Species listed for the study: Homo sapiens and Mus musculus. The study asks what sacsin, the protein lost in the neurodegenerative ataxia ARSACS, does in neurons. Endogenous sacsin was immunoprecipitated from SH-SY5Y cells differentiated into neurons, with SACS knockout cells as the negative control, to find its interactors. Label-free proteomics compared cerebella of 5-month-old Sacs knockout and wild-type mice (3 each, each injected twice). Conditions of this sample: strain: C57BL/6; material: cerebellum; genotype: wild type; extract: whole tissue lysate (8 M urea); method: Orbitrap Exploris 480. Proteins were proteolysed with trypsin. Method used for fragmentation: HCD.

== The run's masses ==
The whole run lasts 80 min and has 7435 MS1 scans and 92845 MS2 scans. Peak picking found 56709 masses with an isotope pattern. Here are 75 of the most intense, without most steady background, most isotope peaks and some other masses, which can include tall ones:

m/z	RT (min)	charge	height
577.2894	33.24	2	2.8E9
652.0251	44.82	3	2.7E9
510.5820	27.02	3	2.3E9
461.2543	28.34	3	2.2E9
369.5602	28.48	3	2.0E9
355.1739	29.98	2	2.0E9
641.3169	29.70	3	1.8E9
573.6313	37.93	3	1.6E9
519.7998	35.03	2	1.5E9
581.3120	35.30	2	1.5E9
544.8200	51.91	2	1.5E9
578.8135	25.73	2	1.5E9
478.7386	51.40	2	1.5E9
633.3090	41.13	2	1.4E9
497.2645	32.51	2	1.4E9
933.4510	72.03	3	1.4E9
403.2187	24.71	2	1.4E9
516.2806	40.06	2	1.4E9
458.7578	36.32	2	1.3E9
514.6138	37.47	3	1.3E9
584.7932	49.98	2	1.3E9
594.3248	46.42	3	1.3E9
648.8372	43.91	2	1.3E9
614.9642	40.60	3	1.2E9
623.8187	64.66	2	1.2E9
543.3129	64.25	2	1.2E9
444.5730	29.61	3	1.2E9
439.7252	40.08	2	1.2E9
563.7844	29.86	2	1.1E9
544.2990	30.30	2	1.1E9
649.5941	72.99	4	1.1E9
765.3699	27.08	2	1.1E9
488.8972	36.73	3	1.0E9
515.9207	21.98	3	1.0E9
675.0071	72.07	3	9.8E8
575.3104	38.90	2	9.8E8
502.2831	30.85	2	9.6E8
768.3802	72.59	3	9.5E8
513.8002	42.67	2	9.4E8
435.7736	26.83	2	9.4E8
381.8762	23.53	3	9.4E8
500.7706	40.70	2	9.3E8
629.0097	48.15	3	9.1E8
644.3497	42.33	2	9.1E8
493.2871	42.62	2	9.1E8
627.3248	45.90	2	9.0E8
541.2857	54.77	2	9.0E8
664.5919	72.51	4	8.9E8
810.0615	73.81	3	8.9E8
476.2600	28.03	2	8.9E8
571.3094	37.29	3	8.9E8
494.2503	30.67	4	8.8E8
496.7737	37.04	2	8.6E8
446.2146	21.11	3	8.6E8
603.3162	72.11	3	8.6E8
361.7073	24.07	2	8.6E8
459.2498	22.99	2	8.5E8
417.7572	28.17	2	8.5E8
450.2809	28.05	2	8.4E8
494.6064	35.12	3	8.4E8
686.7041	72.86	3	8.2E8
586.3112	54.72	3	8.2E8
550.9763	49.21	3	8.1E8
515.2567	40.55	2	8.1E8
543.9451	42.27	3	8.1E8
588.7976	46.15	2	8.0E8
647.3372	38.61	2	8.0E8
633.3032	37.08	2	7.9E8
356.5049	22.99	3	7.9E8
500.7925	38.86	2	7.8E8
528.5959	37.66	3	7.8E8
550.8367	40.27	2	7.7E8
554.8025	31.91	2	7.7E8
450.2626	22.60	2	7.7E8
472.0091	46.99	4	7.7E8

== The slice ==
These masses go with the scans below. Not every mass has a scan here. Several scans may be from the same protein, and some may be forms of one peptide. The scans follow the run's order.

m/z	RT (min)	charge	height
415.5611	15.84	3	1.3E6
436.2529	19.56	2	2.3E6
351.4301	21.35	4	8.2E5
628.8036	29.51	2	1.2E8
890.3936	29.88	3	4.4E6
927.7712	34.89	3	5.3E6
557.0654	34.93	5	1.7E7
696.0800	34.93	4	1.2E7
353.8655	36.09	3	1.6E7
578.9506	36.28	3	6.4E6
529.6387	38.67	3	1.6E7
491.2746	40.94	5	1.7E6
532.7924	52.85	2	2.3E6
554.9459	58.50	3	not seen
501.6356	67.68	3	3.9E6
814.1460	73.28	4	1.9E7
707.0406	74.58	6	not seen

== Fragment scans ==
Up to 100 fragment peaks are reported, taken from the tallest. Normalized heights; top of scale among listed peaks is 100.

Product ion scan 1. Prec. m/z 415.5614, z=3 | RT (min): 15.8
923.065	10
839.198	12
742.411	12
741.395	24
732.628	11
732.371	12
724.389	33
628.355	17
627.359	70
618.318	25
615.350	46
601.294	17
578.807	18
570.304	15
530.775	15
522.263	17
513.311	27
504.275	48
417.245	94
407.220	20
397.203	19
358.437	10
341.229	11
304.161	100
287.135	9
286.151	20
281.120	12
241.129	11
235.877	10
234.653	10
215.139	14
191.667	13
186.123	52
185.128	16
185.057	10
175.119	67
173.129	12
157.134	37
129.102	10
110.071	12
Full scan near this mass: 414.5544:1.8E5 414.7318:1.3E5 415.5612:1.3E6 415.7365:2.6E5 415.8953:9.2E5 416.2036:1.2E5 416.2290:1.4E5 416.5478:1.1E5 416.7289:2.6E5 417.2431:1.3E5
Proposed peptide: ALRATNNSLER
How sure: 0.99
Source protein: Ubiquitin carboxyl-terminal hydrolase 5 (Usp5, P56399)
Fragment annotation:
y2: 304.161
y3: 417.245
b6: 627.359
y1: 175.119
y4: 504.275
a2: 157.134
b5: 513.311
y5: 618.318
b7: 741.395
y2-H2O: 286.151
y10-NH3²⁺: 578.807
y9-NH3²⁺: 522.263
y5-NH3: 601.294
b2: 185.128
y9²⁺: 530.775
y6: 732.371
b3: 341.229
y2-NH3: 287.135

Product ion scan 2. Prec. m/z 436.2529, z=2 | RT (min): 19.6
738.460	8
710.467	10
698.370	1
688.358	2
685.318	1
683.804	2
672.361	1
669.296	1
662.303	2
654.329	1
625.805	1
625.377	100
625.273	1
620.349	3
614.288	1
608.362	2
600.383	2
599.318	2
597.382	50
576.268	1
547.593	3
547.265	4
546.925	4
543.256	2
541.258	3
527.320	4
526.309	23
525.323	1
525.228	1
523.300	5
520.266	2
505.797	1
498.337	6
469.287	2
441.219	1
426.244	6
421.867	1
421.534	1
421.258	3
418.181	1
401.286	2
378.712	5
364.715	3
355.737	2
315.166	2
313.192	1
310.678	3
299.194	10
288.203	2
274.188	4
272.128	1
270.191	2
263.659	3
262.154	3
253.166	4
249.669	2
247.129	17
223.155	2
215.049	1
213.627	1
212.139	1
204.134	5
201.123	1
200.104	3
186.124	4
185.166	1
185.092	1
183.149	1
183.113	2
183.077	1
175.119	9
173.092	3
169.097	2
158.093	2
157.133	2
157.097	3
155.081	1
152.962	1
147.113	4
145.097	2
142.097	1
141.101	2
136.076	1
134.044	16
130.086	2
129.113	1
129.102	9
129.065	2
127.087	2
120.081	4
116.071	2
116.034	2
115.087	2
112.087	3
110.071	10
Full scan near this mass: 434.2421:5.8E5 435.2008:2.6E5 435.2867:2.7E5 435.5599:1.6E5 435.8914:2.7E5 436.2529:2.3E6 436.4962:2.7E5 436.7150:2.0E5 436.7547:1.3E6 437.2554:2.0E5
Proposed peptide: IRQAGVID
How sure: 0.90
Source protein: Cold shock domain-containing protein E1 (Csde1, Q91W50)
Fragment annotation:
b6: 625.377
a6: 597.382
b5: 526.309
y2: 247.129
y1: 134.044
a7: 710.467
internal GV-CO: 129.102
b7: 738.460
b2-NH3: 253.166
internal QA: 200.104
b5²⁺: 263.659
internal GV: 157.097
imm(R-NH3): 112.087
b2: 270.191
y1-H2O: 116.034
b4: 469.287
internal AG: 129.065
imm(R): 129.113
b6²⁺: 313.192

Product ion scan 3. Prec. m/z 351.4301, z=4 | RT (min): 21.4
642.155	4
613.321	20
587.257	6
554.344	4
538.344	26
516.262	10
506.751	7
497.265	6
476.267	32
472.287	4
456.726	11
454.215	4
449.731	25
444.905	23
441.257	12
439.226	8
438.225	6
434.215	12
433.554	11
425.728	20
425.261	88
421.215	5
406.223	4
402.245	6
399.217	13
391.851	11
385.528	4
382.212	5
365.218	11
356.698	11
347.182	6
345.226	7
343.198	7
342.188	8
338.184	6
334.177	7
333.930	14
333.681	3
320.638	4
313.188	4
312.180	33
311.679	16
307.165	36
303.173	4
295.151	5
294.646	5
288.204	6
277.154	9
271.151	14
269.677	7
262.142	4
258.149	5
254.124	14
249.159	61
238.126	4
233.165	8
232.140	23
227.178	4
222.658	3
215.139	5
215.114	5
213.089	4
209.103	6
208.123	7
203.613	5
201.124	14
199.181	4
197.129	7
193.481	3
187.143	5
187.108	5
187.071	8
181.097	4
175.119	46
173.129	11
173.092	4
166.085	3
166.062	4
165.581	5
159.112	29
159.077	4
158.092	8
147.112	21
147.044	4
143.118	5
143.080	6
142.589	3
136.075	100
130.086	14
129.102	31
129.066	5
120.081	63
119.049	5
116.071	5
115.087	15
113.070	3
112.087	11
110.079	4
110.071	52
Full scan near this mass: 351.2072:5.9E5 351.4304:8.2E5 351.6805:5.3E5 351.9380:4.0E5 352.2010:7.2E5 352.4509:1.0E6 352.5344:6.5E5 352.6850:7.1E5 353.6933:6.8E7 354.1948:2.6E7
Proposed peptide: NRYAGEVHGMIR
How sure: 0.99
Source protein: Phosphatidylinositol 4-kinase alpha (Pi4ka, E9Q3L2)
Fragment annotation:
imm(Y): 136.075
imm(H): 110.071
y1: 175.119
y5²⁺: 307.165
y4: 476.267
y8²⁺: 449.731
y5: 613.321
b2: 271.151
b2-NH3: 254.124
b3: 434.215
imm(R-NH3): 112.087
y6²⁺: 356.698
y1-NH3: 158.092
y2: 288.204
y7²⁺: 421.215
a3: 406.223

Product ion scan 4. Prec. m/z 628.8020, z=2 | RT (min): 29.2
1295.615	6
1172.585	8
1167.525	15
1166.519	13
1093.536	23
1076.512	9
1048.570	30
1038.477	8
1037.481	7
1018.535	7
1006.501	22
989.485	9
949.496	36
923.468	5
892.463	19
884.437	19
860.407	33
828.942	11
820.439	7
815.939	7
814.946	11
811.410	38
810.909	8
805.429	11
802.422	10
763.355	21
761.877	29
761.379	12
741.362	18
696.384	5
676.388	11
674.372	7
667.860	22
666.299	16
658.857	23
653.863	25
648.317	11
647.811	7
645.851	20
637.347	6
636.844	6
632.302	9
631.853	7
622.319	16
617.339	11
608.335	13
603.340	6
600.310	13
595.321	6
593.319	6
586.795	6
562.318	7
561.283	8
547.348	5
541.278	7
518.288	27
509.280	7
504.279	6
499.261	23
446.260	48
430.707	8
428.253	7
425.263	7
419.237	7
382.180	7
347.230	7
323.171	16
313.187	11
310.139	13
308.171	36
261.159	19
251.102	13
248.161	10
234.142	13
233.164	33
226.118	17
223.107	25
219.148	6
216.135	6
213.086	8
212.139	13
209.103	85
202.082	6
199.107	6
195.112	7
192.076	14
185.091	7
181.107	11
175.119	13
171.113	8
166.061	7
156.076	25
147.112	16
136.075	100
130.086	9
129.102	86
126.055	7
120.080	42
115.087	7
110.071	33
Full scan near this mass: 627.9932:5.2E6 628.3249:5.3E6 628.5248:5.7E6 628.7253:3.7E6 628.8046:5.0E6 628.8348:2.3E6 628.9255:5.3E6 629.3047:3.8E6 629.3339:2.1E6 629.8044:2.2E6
Proposed peptide: YSNSEESLLSK
How sure: 0.99
Source protein: Phosphatidylinositol 4-kinase alpha (Pi4ka, E9Q3L2)
Fragment annotation:
imm(Y): 136.075
y1-H2O: 129.102
a2: 223.107
y10: 1093.536
y9: 1006.501
y8: 892.463
y1: 147.112
y2: 234.142
b2: 251.102
y7: 805.429
y6: 676.388
y9-NH3: 989.485
y1-NH3: 130.086
y10-NH3: 1076.512
y3: 347.230
y2-H2O: 216.135
y5: 547.348
Further peaks fit a co-eluting peptide: AHVFQIDPTTK, 2+, precursor 628.83. Ions: b2 209.103, y2 248.161, b3 308.171, y4 446.260, y5 561.283, y6 674.372, b6 696.384, b7 811.410, y8 949.496, y9 1048.570

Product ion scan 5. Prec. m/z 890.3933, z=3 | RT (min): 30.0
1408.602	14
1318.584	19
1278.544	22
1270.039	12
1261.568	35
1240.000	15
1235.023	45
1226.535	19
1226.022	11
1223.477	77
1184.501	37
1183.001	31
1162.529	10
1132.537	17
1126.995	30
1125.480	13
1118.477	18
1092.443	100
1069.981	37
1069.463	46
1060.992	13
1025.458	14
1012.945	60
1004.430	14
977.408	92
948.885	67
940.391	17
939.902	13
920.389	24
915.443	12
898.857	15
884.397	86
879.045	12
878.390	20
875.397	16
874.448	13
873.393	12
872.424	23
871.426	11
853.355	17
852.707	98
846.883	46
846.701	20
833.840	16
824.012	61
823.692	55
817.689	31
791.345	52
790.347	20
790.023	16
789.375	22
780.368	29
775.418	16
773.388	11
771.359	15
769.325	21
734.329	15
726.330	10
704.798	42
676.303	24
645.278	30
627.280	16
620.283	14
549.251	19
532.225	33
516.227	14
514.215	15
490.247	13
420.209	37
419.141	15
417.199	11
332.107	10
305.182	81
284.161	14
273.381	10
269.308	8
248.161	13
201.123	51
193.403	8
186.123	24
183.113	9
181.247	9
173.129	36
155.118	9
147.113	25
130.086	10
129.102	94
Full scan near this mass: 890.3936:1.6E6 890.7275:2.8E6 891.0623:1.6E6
Proposed peptide: LSTDDLKTEEEGKMDGEGNAEDGTK
How sure: 0.99
Source protein: Sodium channel regulatory subunit beta-2 (Scn2b, Q56A07)
Fragment annotation:
y11: 1092.443
y1-H2O: 129.102
y10: 977.408
precursor-H2O³⁺: 884.397
y3: 305.182
y12: 1223.477
y18²⁺: 948.885
y19²⁺: 1012.945
y23³⁺: 823.692
y8: 791.345
b2: 201.123
y20²⁺: 1069.463
b15²⁺: 846.883
y23²⁺: 1235.023
y14²⁺: 704.798
y22²⁺: 1184.501
y4: 420.209
a2: 173.129
b11: 1261.568
b5: 532.225
b22²⁺: 1183.001
y21²⁺: 1126.995
b14-H2O²⁺: 780.368
y1: 147.113
internal GK: 186.123
y9: 920.389
y13²⁺: 676.303
b14²⁺: 789.375
y24²⁺: 1278.544
y15²⁺: 769.325
y23-NH3²⁺: 1226.535
b12: 1318.584
y5: 549.251
y21-NH3²⁺: 1118.477
y18-NH3²⁺: 940.391
b10: 1132.537
b16²⁺: 875.397
y16²⁺: 833.840
b5-H2O: 514.215
y7: 734.329
internal STDD: 419.141
b19²⁺: 1025.458
b3-H2O: 284.161
y14: 1408.602
y6: 620.283
y19-NH3²⁺: 1004.430
b8: 874.448
y2: 248.161
b17²⁺: 939.902
b21²⁺: 1125.480
y24-NH3²⁺: 1270.039
y23-H2O²⁺: 1226.022
b4: 417.199
internal TDD: 332.107
y1-NH3: 130.086
b2-H2O: 183.113

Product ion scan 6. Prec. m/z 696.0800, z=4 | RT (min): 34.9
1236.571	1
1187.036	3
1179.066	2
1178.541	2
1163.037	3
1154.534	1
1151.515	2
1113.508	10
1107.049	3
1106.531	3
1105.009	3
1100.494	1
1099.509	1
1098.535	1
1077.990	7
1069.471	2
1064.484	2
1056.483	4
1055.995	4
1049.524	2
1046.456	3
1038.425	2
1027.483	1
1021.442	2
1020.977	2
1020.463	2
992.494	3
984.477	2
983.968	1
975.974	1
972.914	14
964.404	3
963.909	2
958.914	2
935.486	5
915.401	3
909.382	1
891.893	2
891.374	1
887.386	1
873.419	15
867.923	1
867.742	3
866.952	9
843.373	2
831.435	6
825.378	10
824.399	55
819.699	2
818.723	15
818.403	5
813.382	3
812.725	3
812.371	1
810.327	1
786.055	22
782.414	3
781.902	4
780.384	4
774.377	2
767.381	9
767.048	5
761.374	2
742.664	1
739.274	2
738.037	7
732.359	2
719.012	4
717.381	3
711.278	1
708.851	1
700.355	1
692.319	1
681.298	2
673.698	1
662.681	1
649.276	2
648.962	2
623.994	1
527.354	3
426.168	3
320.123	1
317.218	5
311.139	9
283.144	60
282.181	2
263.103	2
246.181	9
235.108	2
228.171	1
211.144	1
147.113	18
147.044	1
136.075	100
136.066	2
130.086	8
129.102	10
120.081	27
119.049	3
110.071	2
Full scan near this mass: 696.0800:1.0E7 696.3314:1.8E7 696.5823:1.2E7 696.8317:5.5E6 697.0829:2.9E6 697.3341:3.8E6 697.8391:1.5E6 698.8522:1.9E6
Proposed peptide: YFDGSGGNNHAVEHYRETGYPLAVK
How sure: 0.99
Source protein: Ubiquitin carboxyl-terminal hydrolase 5 (Usp5, P56399)
Fragment annotation:
imm(Y): 136.075
a2: 283.144
y23³⁺: 824.399
imm(F): 120.081
y22³⁺: 786.055
y1: 147.113
y24³⁺: 873.419
y1-H2O: 129.102
y2: 246.181
y15²⁺: 866.952
y21³⁺+i: 767.381
b2: 311.139
y1-NH3: 130.086
y20³⁺: 738.037
y14²⁺: 831.435
y21³⁺: 767.048
y3: 317.218
y16²⁺: 935.486
y13²⁺: 781.902
b3: 426.168
y12²⁺: 717.381
y5: 527.354
y17²⁺: 992.494
b19²⁺: 1046.456
internal FD: 263.103
b17-NH3²⁺: 958.914
imm(H): 110.071
internal PLA: 282.181
y18²⁺: 1049.524
internal FD-CO: 235.108
internal PL: 211.144
y2-H2O: 228.171
y16³⁺: 623.994
internal FDG: 320.123

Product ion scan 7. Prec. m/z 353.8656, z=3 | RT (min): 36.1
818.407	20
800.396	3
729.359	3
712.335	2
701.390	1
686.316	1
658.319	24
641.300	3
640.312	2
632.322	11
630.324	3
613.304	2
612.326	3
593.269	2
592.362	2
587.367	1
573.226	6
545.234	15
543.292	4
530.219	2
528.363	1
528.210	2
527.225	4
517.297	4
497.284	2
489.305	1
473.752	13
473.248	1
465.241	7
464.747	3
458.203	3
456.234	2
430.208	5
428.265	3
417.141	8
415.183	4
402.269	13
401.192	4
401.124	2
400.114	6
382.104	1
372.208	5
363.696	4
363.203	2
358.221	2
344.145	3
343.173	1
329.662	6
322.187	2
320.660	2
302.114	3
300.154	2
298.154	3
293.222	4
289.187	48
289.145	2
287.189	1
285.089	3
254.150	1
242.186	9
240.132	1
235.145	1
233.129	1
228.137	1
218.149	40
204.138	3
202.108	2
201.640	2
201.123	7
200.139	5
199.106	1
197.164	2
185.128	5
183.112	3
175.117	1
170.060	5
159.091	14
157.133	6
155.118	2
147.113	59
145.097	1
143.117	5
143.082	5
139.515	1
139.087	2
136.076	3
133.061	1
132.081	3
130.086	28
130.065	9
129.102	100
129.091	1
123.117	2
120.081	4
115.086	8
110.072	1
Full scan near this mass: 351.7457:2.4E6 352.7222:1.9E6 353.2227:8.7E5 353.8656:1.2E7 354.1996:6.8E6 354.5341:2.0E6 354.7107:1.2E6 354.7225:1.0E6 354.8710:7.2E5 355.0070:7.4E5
Proposed peptide: IKWDDLAAK
How sure: 0.99
Source protein: Ribosomal protein S6 kinase alpha-5 (Rps6ka5, Q8C050)
Fragment annotation:
y1-H2O: 129.102
y1: 147.113
y3: 289.187
y2: 218.149
y1-NH3: 130.086
b5: 658.319
y7: 818.407
internal KWDD: 545.234
imm(W): 159.091
y4: 402.269
y8²⁺: 473.752
y6: 632.322
b2: 242.186
internal WDD: 417.141
internal AA-CO: 115.086
y8-NH3²⁺: 465.241
y2-NH3: 201.123
b5²⁺: 329.662
internal LA-CO: 157.133
y2-H2O: 200.139
internal KWD: 430.208
internal AA: 143.082
internal LA: 185.128
b4: 543.292
y5: 517.297
internal DDLA: 415.183
y7-NH3²⁺: 401.192
b3: 428.265
y7-H2O: 800.396
internal WD: 302.114
y8-H2O²⁺: 464.747
a5: 630.324
internal DDL: 344.145
b5-H2O: 640.312
y4²⁺: 201.640
b5-H2O²⁺: 320.660
internal DLA: 300.154
y3²⁺: 145.097

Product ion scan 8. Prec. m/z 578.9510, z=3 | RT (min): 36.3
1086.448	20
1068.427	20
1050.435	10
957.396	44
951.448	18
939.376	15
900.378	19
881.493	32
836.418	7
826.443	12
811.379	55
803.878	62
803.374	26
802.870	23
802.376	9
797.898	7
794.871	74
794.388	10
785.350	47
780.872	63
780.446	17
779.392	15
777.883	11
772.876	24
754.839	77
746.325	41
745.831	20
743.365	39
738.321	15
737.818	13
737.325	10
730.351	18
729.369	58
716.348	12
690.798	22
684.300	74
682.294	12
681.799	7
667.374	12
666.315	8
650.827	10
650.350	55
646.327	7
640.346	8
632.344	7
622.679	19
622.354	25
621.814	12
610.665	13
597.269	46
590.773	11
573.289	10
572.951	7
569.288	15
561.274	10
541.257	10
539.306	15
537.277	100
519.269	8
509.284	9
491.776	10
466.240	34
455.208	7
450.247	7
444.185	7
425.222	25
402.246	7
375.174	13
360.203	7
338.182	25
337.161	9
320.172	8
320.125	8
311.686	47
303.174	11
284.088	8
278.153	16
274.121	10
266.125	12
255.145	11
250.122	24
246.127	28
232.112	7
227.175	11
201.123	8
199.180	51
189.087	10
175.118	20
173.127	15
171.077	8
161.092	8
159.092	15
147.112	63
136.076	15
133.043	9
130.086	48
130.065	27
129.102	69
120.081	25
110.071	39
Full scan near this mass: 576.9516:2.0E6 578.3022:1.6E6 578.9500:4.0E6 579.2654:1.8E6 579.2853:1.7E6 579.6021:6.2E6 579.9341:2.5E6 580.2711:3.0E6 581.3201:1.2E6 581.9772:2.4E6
Proposed peptide: LLQAERDRMEGWCK
How sure: 0.99
Source protein: Disks large-associated protein 1 (Dlgap1, Q9D415)
Fragment annotation:
y12²⁺: 754.839
b13²⁺: 794.871
y1-H2O: 129.102
y1: 147.112
y13²⁺: 811.379
a2: 199.180
y1-NH3: 130.086
y12-NH3²⁺: 746.325
b12²⁺: 743.365
y13-NH3²⁺+i: 803.374
y2: 250.122
y13-NH3²⁺: 802.870
y12-H2O²⁺: 745.831
imm(W): 159.092
b7: 826.443
b10²⁺: 621.814
y11-NH3²⁺: 682.294
y9²⁺: 590.773
b2: 227.175
precursor-H2O³⁺+i: 573.289
b8²⁺: 491.776
y13³⁺: 541.257
y13-H2O²⁺: 802.376
y2-H2O: 232.112
precursor-H2O³⁺: 572.951
y11-H2O²⁺: 681.799
y7²⁺: 455.208

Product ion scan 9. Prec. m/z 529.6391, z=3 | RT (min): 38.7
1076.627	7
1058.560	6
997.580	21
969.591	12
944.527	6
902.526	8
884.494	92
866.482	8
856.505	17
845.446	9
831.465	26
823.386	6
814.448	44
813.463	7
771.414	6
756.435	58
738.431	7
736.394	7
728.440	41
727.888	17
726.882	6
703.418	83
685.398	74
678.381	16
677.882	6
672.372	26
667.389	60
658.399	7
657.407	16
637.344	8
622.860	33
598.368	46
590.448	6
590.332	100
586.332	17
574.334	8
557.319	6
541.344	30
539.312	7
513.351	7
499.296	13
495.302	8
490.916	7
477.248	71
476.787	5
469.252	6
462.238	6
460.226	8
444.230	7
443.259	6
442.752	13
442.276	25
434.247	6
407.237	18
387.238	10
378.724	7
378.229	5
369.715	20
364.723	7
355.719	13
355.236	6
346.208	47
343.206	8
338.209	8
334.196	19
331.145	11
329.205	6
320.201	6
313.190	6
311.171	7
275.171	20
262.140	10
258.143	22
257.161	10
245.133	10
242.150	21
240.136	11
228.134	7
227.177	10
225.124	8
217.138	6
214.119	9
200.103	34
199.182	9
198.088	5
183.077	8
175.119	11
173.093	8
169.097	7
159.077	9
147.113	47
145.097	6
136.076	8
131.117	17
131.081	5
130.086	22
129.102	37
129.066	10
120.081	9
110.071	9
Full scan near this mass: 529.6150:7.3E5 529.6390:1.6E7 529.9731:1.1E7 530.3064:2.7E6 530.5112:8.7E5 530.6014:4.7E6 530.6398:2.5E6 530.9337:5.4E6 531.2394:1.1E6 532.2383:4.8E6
Proposed peptide: IRTAVGSAQLLMAQK
How sure: 0.99
Source protein: Disks large-associated protein 1 (Dlgap1, Q9D415)
Fragment annotation:
y5: 590.332
b9: 884.494
y6: 703.418
b7: 685.398
y4: 477.248
b7-H2O: 667.389
b8: 756.435
y1: 147.113
y3: 346.208
b6: 598.368
y7-NH3: 814.448
a8: 728.440
y1-H2O: 129.102
internal AQ: 200.103
b5: 541.344
y7: 831.465
b4: 442.276
y1-NH3: 130.086
y2-NH3: 258.143
internal QL: 242.150
b10: 997.580
b8-H2O²⁺: 369.715
y2: 275.171
b7-H2O²⁺: 334.196
a9: 856.505
a7: 657.407
b10²⁺: 499.296
b9²⁺: 442.752
internal MAQ: 331.145
internal LL: 227.177
y2-H2O: 257.161
internal LM: 245.133
internal SA: 159.077
internal LL-CO: 199.182
b7²⁺: 343.206
internal TA: 173.093
y4-NH3: 460.226
b9-H2O: 866.482
b8-H2O: 738.431
internal AVG: 228.134
internal LMAQ: 444.230
b8²⁺: 378.724
a5: 513.351
internal QLL: 355.236
internal LM-CO: 217.138
internal TA-CO: 145.097
internal SA-CO: 131.081

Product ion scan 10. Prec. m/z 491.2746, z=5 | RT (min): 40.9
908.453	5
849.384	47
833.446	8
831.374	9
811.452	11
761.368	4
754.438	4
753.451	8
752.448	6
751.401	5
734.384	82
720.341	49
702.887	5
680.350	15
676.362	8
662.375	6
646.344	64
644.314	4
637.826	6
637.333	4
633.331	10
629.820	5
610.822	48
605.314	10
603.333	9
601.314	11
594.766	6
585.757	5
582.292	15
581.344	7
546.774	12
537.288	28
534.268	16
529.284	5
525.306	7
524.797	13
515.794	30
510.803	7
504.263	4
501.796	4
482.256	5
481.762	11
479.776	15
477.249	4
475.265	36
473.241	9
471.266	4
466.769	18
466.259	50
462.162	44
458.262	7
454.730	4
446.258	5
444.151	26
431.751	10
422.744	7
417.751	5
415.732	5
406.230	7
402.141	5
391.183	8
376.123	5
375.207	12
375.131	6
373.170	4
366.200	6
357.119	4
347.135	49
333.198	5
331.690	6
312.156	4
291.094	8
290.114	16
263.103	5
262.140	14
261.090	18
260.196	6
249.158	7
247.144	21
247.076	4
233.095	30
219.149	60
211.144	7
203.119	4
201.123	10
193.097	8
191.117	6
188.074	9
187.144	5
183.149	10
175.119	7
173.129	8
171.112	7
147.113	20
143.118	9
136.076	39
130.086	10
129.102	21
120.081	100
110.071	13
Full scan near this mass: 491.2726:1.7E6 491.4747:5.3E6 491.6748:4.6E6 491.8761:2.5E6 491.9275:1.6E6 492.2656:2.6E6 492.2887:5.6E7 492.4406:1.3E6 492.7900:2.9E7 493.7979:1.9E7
Proposed peptide: SARPLHSLSVLAFDQERLERK
How sure: 0.99
Source protein: Coiled-coil and C2 domain-containing protein 1A (Cc2d1a, Q8K1A6)
Fragment annotation:
imm(F): 120.081
y10²⁺: 646.344
b9-H2O²⁺: 466.259
y9²⁺: 610.822
b9²⁺: 475.265
b10-H2O²⁺: 515.794
y8²⁺: 537.288
y1-H2O: 129.102
y1: 147.113
y7²⁺: 479.776
b10²⁺: 524.797
imm(H): 110.071
b7²⁺: 375.207
b8²⁺: 431.751
y1-NH3: 130.086
b8-H2O²⁺: 422.744
b11²⁺: 581.344
b7-H2O²⁺: 366.200
y10-NH3²⁺: 637.826
b6: 662.375
b6²⁺: 331.690
y11²⁺: 702.887
y7-NH3²⁺: 471.266
y10-H2O²⁺: 637.333

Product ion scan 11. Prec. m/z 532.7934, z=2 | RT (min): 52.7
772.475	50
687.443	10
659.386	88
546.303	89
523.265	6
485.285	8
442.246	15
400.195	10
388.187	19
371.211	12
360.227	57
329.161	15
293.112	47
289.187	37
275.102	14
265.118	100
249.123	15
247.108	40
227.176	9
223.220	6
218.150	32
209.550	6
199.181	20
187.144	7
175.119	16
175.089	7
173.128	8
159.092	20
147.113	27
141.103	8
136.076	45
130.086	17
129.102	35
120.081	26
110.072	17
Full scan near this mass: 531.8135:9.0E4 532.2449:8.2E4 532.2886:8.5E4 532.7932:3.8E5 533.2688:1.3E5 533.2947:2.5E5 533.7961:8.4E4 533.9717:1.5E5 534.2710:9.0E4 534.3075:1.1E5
Proposed peptide: EYILWAAAK
How sure: 0.99
Source protein: Phosphatidylinositol 4-kinase alpha (Pi4ka, E9Q3L2)
Fragment annotation:
a2: 265.118
y5: 546.303
y6: 659.386
y4: 360.227
y7: 772.475
b2: 293.112
imm(Y): 136.076
y3: 289.187
y1-H2O: 129.102
y2: 218.150
y1: 147.113
imm(W): 159.092
internal IL-CO: 199.181
b3-H2O: 388.187
y1-NH3: 130.086
internal WAA: 329.161
internal LWAA: 442.246
b2-H2O: 275.102
internal LWA: 371.211
internal WAAA: 400.195
internal IL: 227.176

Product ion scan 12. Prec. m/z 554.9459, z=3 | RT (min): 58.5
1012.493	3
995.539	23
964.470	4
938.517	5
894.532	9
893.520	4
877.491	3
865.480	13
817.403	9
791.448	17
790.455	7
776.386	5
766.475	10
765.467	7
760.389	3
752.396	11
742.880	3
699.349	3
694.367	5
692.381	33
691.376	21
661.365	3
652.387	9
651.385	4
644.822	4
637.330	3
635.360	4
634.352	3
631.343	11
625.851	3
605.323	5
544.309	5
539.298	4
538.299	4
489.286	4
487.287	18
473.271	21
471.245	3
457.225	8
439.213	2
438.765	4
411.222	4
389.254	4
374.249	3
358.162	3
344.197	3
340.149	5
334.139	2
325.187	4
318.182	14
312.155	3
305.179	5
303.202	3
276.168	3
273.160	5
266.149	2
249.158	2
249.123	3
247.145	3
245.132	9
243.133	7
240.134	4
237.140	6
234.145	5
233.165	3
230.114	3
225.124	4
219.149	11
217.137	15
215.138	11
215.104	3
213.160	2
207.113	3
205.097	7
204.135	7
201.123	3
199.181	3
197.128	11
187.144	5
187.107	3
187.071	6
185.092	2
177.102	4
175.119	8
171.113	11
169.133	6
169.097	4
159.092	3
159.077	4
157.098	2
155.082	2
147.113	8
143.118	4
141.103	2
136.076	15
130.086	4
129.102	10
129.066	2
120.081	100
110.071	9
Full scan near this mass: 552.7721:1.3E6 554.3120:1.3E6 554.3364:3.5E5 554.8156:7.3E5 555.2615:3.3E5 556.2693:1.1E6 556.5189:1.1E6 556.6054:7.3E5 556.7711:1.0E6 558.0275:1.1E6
Proposed peptide: EIDVLEFGESAPAASK
How sure: 0.99
Source protein: Paralemmin-1 (Palm, Q9Z0P4)
Fragment annotation:
imm(F): 120.081
y5: 473.271
y7: 631.343
a2: 215.138
y1-H2O: 129.102
y9: 817.403
b4: 457.225
y1: 147.113
b2: 243.133
y5²⁺: 237.140
y2: 234.145
y3: 305.179
y6: 544.309
b3-H2O: 340.149
b2-H2O: 225.124
y1-NH3: 130.086
internal APA: 240.134
y13-NH3²⁺: 644.822
y10: 964.470
internal AAS: 230.114
b3: 358.162
b6: 699.349
y8: 760.389
b4-H2O: 439.213
internal EFG: 334.139
Further peaks fit a co-eluting peptide: IGFVGFPSVGK, 2+, precursor 554.31. Ions: b2 171.113, y2 204.135, y3 303.202, b3 318.182, y5 487.287, y6 634.352, y7 691.376

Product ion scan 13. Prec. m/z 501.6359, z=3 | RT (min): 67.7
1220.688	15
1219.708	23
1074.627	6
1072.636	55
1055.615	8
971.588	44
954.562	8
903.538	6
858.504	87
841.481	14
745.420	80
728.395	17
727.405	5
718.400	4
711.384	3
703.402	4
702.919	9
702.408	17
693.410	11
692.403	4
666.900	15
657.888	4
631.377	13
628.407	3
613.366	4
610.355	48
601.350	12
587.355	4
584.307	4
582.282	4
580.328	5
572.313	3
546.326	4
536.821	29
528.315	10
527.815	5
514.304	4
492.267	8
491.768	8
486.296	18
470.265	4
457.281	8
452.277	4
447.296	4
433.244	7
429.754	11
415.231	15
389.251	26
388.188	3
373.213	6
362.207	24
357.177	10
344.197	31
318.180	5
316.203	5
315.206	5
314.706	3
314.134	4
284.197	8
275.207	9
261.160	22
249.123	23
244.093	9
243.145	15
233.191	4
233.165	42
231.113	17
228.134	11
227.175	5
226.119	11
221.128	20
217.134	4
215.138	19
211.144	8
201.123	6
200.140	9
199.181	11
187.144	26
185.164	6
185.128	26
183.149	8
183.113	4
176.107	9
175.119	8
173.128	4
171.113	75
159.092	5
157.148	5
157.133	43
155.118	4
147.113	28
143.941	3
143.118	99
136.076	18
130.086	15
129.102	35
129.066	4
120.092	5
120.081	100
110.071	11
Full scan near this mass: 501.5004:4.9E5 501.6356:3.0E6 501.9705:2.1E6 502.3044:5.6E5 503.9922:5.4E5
Proposed peptide: VAIFTLINEINKK
How sure: 0.99
Source protein: E3 ubiquitin-protein ligase TRIM33 (Trim33, Q99PP7)
Fragment annotation:
imm(F): 120.081
a2: 143.118
y7: 858.504
y6: 745.420
b2: 171.113
y9: 1072.636
y10²⁺: 610.355
y8: 971.588
internal AI-CO: 157.133
internal IF-CO: 233.165
y1-H2O: 129.102
internal IFT-H2O: 344.197
y9²⁺: 536.821
y1: 147.113
y3: 389.251
internal AI: 185.128
internal TL-CO: 187.144
internal IFT: 362.207
y10: 1219.708
internal FT: 249.123
internal IF: 261.160
internal FT-CO: 221.128
internal TL: 215.138
y8²⁺: 486.296
y6-NH3: 728.395
internal FT-H2O: 231.113
y11²⁺: 666.900
internal NK: 243.145
y1-NH3: 130.086
y7-NH3: 841.481
y5: 631.377
y10-H2O²⁺: 601.350
y12-H2O²⁺: 693.410
internal IN: 228.134
internal LI-CO: 199.181
y7²⁺: 429.754
internal INE: 357.177
y2: 275.207
internal NE: 244.093
internal IN-CO: 200.140
y9-NH3: 1055.615
b3: 284.197
y8-NH3: 954.562
internal AIFT: 433.244
y6²⁺: 373.213
y6-H2O: 727.405
y9-H2O²⁺: 527.815
internal LI: 227.175
y11-H2O²⁺: 657.888
y5-H2O: 613.366
b5-H2O: 514.304

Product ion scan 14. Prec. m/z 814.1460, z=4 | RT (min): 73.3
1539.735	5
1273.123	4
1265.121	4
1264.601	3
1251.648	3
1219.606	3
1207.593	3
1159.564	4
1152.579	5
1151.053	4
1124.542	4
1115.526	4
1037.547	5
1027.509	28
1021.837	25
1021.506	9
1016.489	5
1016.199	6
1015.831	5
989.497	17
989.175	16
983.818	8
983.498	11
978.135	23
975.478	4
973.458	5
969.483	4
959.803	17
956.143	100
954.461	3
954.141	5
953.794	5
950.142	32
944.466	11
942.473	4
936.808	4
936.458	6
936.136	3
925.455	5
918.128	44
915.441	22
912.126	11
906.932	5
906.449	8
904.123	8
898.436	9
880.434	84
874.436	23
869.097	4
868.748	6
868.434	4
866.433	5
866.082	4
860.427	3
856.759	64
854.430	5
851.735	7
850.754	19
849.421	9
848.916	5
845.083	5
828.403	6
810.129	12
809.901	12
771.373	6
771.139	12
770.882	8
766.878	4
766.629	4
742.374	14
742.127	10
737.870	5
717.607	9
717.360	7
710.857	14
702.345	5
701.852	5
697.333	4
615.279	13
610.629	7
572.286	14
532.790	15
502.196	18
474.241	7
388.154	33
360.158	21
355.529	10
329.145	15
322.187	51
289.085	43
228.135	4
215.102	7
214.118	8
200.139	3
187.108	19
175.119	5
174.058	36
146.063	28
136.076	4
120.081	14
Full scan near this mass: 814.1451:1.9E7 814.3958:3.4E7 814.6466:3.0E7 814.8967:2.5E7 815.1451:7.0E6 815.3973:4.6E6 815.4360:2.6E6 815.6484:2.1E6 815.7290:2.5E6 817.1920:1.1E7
Proposed peptide: (+42.01)-MDVNLAPLRAWDDFFPGSDRFARPDFR
How sure: 0.60
Other possibilities: (+42.01)-MDVNIAPLRAWDDFFPGSDRFARPDFR (0.30)
These differ only by I and L, which have the same mass.
Source protein: PRA1 family protein 3 (Arl6ip5, Q8R5J9)
Fragment annotation (first sequence):
y24³⁺: 956.143
y22³⁺: 880.434
y21³⁺: 856.759
y2: 322.187
y23³⁺: 918.128
b2: 289.085
b1: 174.058
b3: 388.154
a1: 146.063
y26³⁺: 1027.509
b25³⁺: 978.135
y15²⁺: 915.441
a3: 360.158
internal DV-CO: 187.108
b4: 502.196
y25³⁺: 989.175
y8²⁺: 532.790
internal DVN: 329.145
imm(F): 120.081
y14³⁺: 572.286
y25⁴⁺+i: 742.374
y12²⁺: 710.857
b5: 615.279
y26⁴⁺+i: 771.139
y8³⁺: 355.529
y25⁴⁺: 742.127
y24⁴⁺+i: 717.607
y14-H2O²⁺+i: 849.421
y26⁴⁺: 770.882
internal VN: 214.118
y15³⁺: 610.629
y12³⁺: 474.241
y24⁴⁺: 717.360
internal DV: 215.102
y14-H2O²⁺: 848.916
b13: 1539.735
y12-NH3²⁺: 702.345
y1: 175.119
y15-NH3²⁺: 906.932
y12-H2O²⁺: 701.852
internal NL: 228.135
internal NL-CO: 200.139

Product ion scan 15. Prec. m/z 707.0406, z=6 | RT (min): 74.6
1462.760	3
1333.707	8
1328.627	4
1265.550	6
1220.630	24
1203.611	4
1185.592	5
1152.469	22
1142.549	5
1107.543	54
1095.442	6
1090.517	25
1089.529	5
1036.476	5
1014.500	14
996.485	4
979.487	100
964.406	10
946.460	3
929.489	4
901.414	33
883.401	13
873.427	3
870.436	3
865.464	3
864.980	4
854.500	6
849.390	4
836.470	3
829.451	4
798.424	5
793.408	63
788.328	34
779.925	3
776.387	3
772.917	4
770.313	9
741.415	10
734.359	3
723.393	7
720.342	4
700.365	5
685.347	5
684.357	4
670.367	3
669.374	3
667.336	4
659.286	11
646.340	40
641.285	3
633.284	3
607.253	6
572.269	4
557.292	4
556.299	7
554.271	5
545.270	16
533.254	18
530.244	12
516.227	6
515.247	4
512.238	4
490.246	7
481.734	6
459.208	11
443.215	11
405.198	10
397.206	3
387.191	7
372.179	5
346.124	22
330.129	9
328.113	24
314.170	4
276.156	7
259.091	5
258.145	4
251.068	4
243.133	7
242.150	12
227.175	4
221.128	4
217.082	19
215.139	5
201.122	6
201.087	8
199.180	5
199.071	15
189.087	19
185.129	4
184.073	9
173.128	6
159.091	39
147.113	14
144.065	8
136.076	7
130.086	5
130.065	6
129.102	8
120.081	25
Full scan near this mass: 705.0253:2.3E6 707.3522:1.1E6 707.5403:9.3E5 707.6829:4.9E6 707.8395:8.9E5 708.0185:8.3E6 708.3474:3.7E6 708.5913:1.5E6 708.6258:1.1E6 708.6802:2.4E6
Proposed peptide: LLQQQNDITGLSRQVKHVM(+15.99)NFTNWAIASGSSTALLYSK with an M+1 precursor
How sure: 0.20
Other possibilities: LLQQQNDITGLSRQVKHVMNFTNW(+15.99)AIASGSSTALLYSK with an M+1 precursor (0.10); something unlisted (0.70)
The site of the modification is ambiguous.
Source protein: E3 ubiquitin-protein ligase TRIM33 (Trim33, Q99PP7), if the peptide is right
Fragment annotation (first sequence):
imm(W): 159.091
imm(F): 120.081
y1: 147.113
y1-H2O: 129.102
imm(Y): 136.076
y20²⁺: 1089.529
y1-NH3: 130.086
a2: 199.180
b14²⁺: 798.424
y11²⁺: 557.292
b2: 227.175
y3: 397.206
y8-NH3: 865.464

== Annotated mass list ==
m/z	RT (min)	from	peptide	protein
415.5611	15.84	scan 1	ALRATNNSLER	Usp5
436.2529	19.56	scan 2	IRQAGVID	Csde1
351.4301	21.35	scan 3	NRYAGEVHGMIR	Pi4ka
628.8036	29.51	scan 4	YSNSEESLLSK	Pi4ka
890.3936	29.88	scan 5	LSTDDLKTEEEGKMDGEGNAEDGTK	Scn2b
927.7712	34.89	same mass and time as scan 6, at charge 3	YFDGSGGNNHAVEHYRETGYPLAVK	Usp5
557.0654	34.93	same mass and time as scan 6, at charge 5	YFDGSGGNNHAVEHYRETGYPLAVK	Usp5
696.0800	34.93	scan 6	YFDGSGGNNHAVEHYRETGYPLAVK	Usp5
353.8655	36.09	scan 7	IKWDDLAAK	Rps6ka5
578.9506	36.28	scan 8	LLQAERDRMEGWCK	Dlgap1
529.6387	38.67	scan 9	IRTAVGSAQLLMAQK	Dlgap1
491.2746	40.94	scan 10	SARPLHSLSVLAFDQERLERK	Cc2d1a
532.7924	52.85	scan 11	EYILWAAAK	Pi4ka
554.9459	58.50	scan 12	EIDVLEFGESAPAASK	Palm
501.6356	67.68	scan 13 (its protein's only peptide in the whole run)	VAIFTLINEINKK	Trim33 (rests on one peptide)
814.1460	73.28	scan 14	(+42.01)-MDVNLAPLRAWDDFFPGSDRFARPDFR (I or L uncertain)	Arl6ip5
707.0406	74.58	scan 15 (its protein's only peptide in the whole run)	LLQQQNDITGLSRQVKHVM(+15.99)NFTNWAIASGSSTALLYSK with an M+1 precursor (only a guess)	Trim33, if the peptide is right (rests on one peptide)

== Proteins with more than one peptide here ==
- Scans 1 and 6: 2 peptides of Ubiquitin carboxyl-terminal hydrolase 5 (Usp5, P56399). These scans cover residues 223-247 and 744-754 of its 858 residues.
- Scans 3, 4 and 11: 3 peptides of Phosphatidylinositol 4-kinase alpha (Pi4ka, E9Q3L2). These scans cover residues 200-210, 1150-1161 and 1674-1682 of its 2105 residues.
- Scans 8 and 9: 2 peptides of Disks large-associated protein 1 (Dlgap1, Q9D415). These scans cover residues 814-827 and 846-860 of its 992 residues.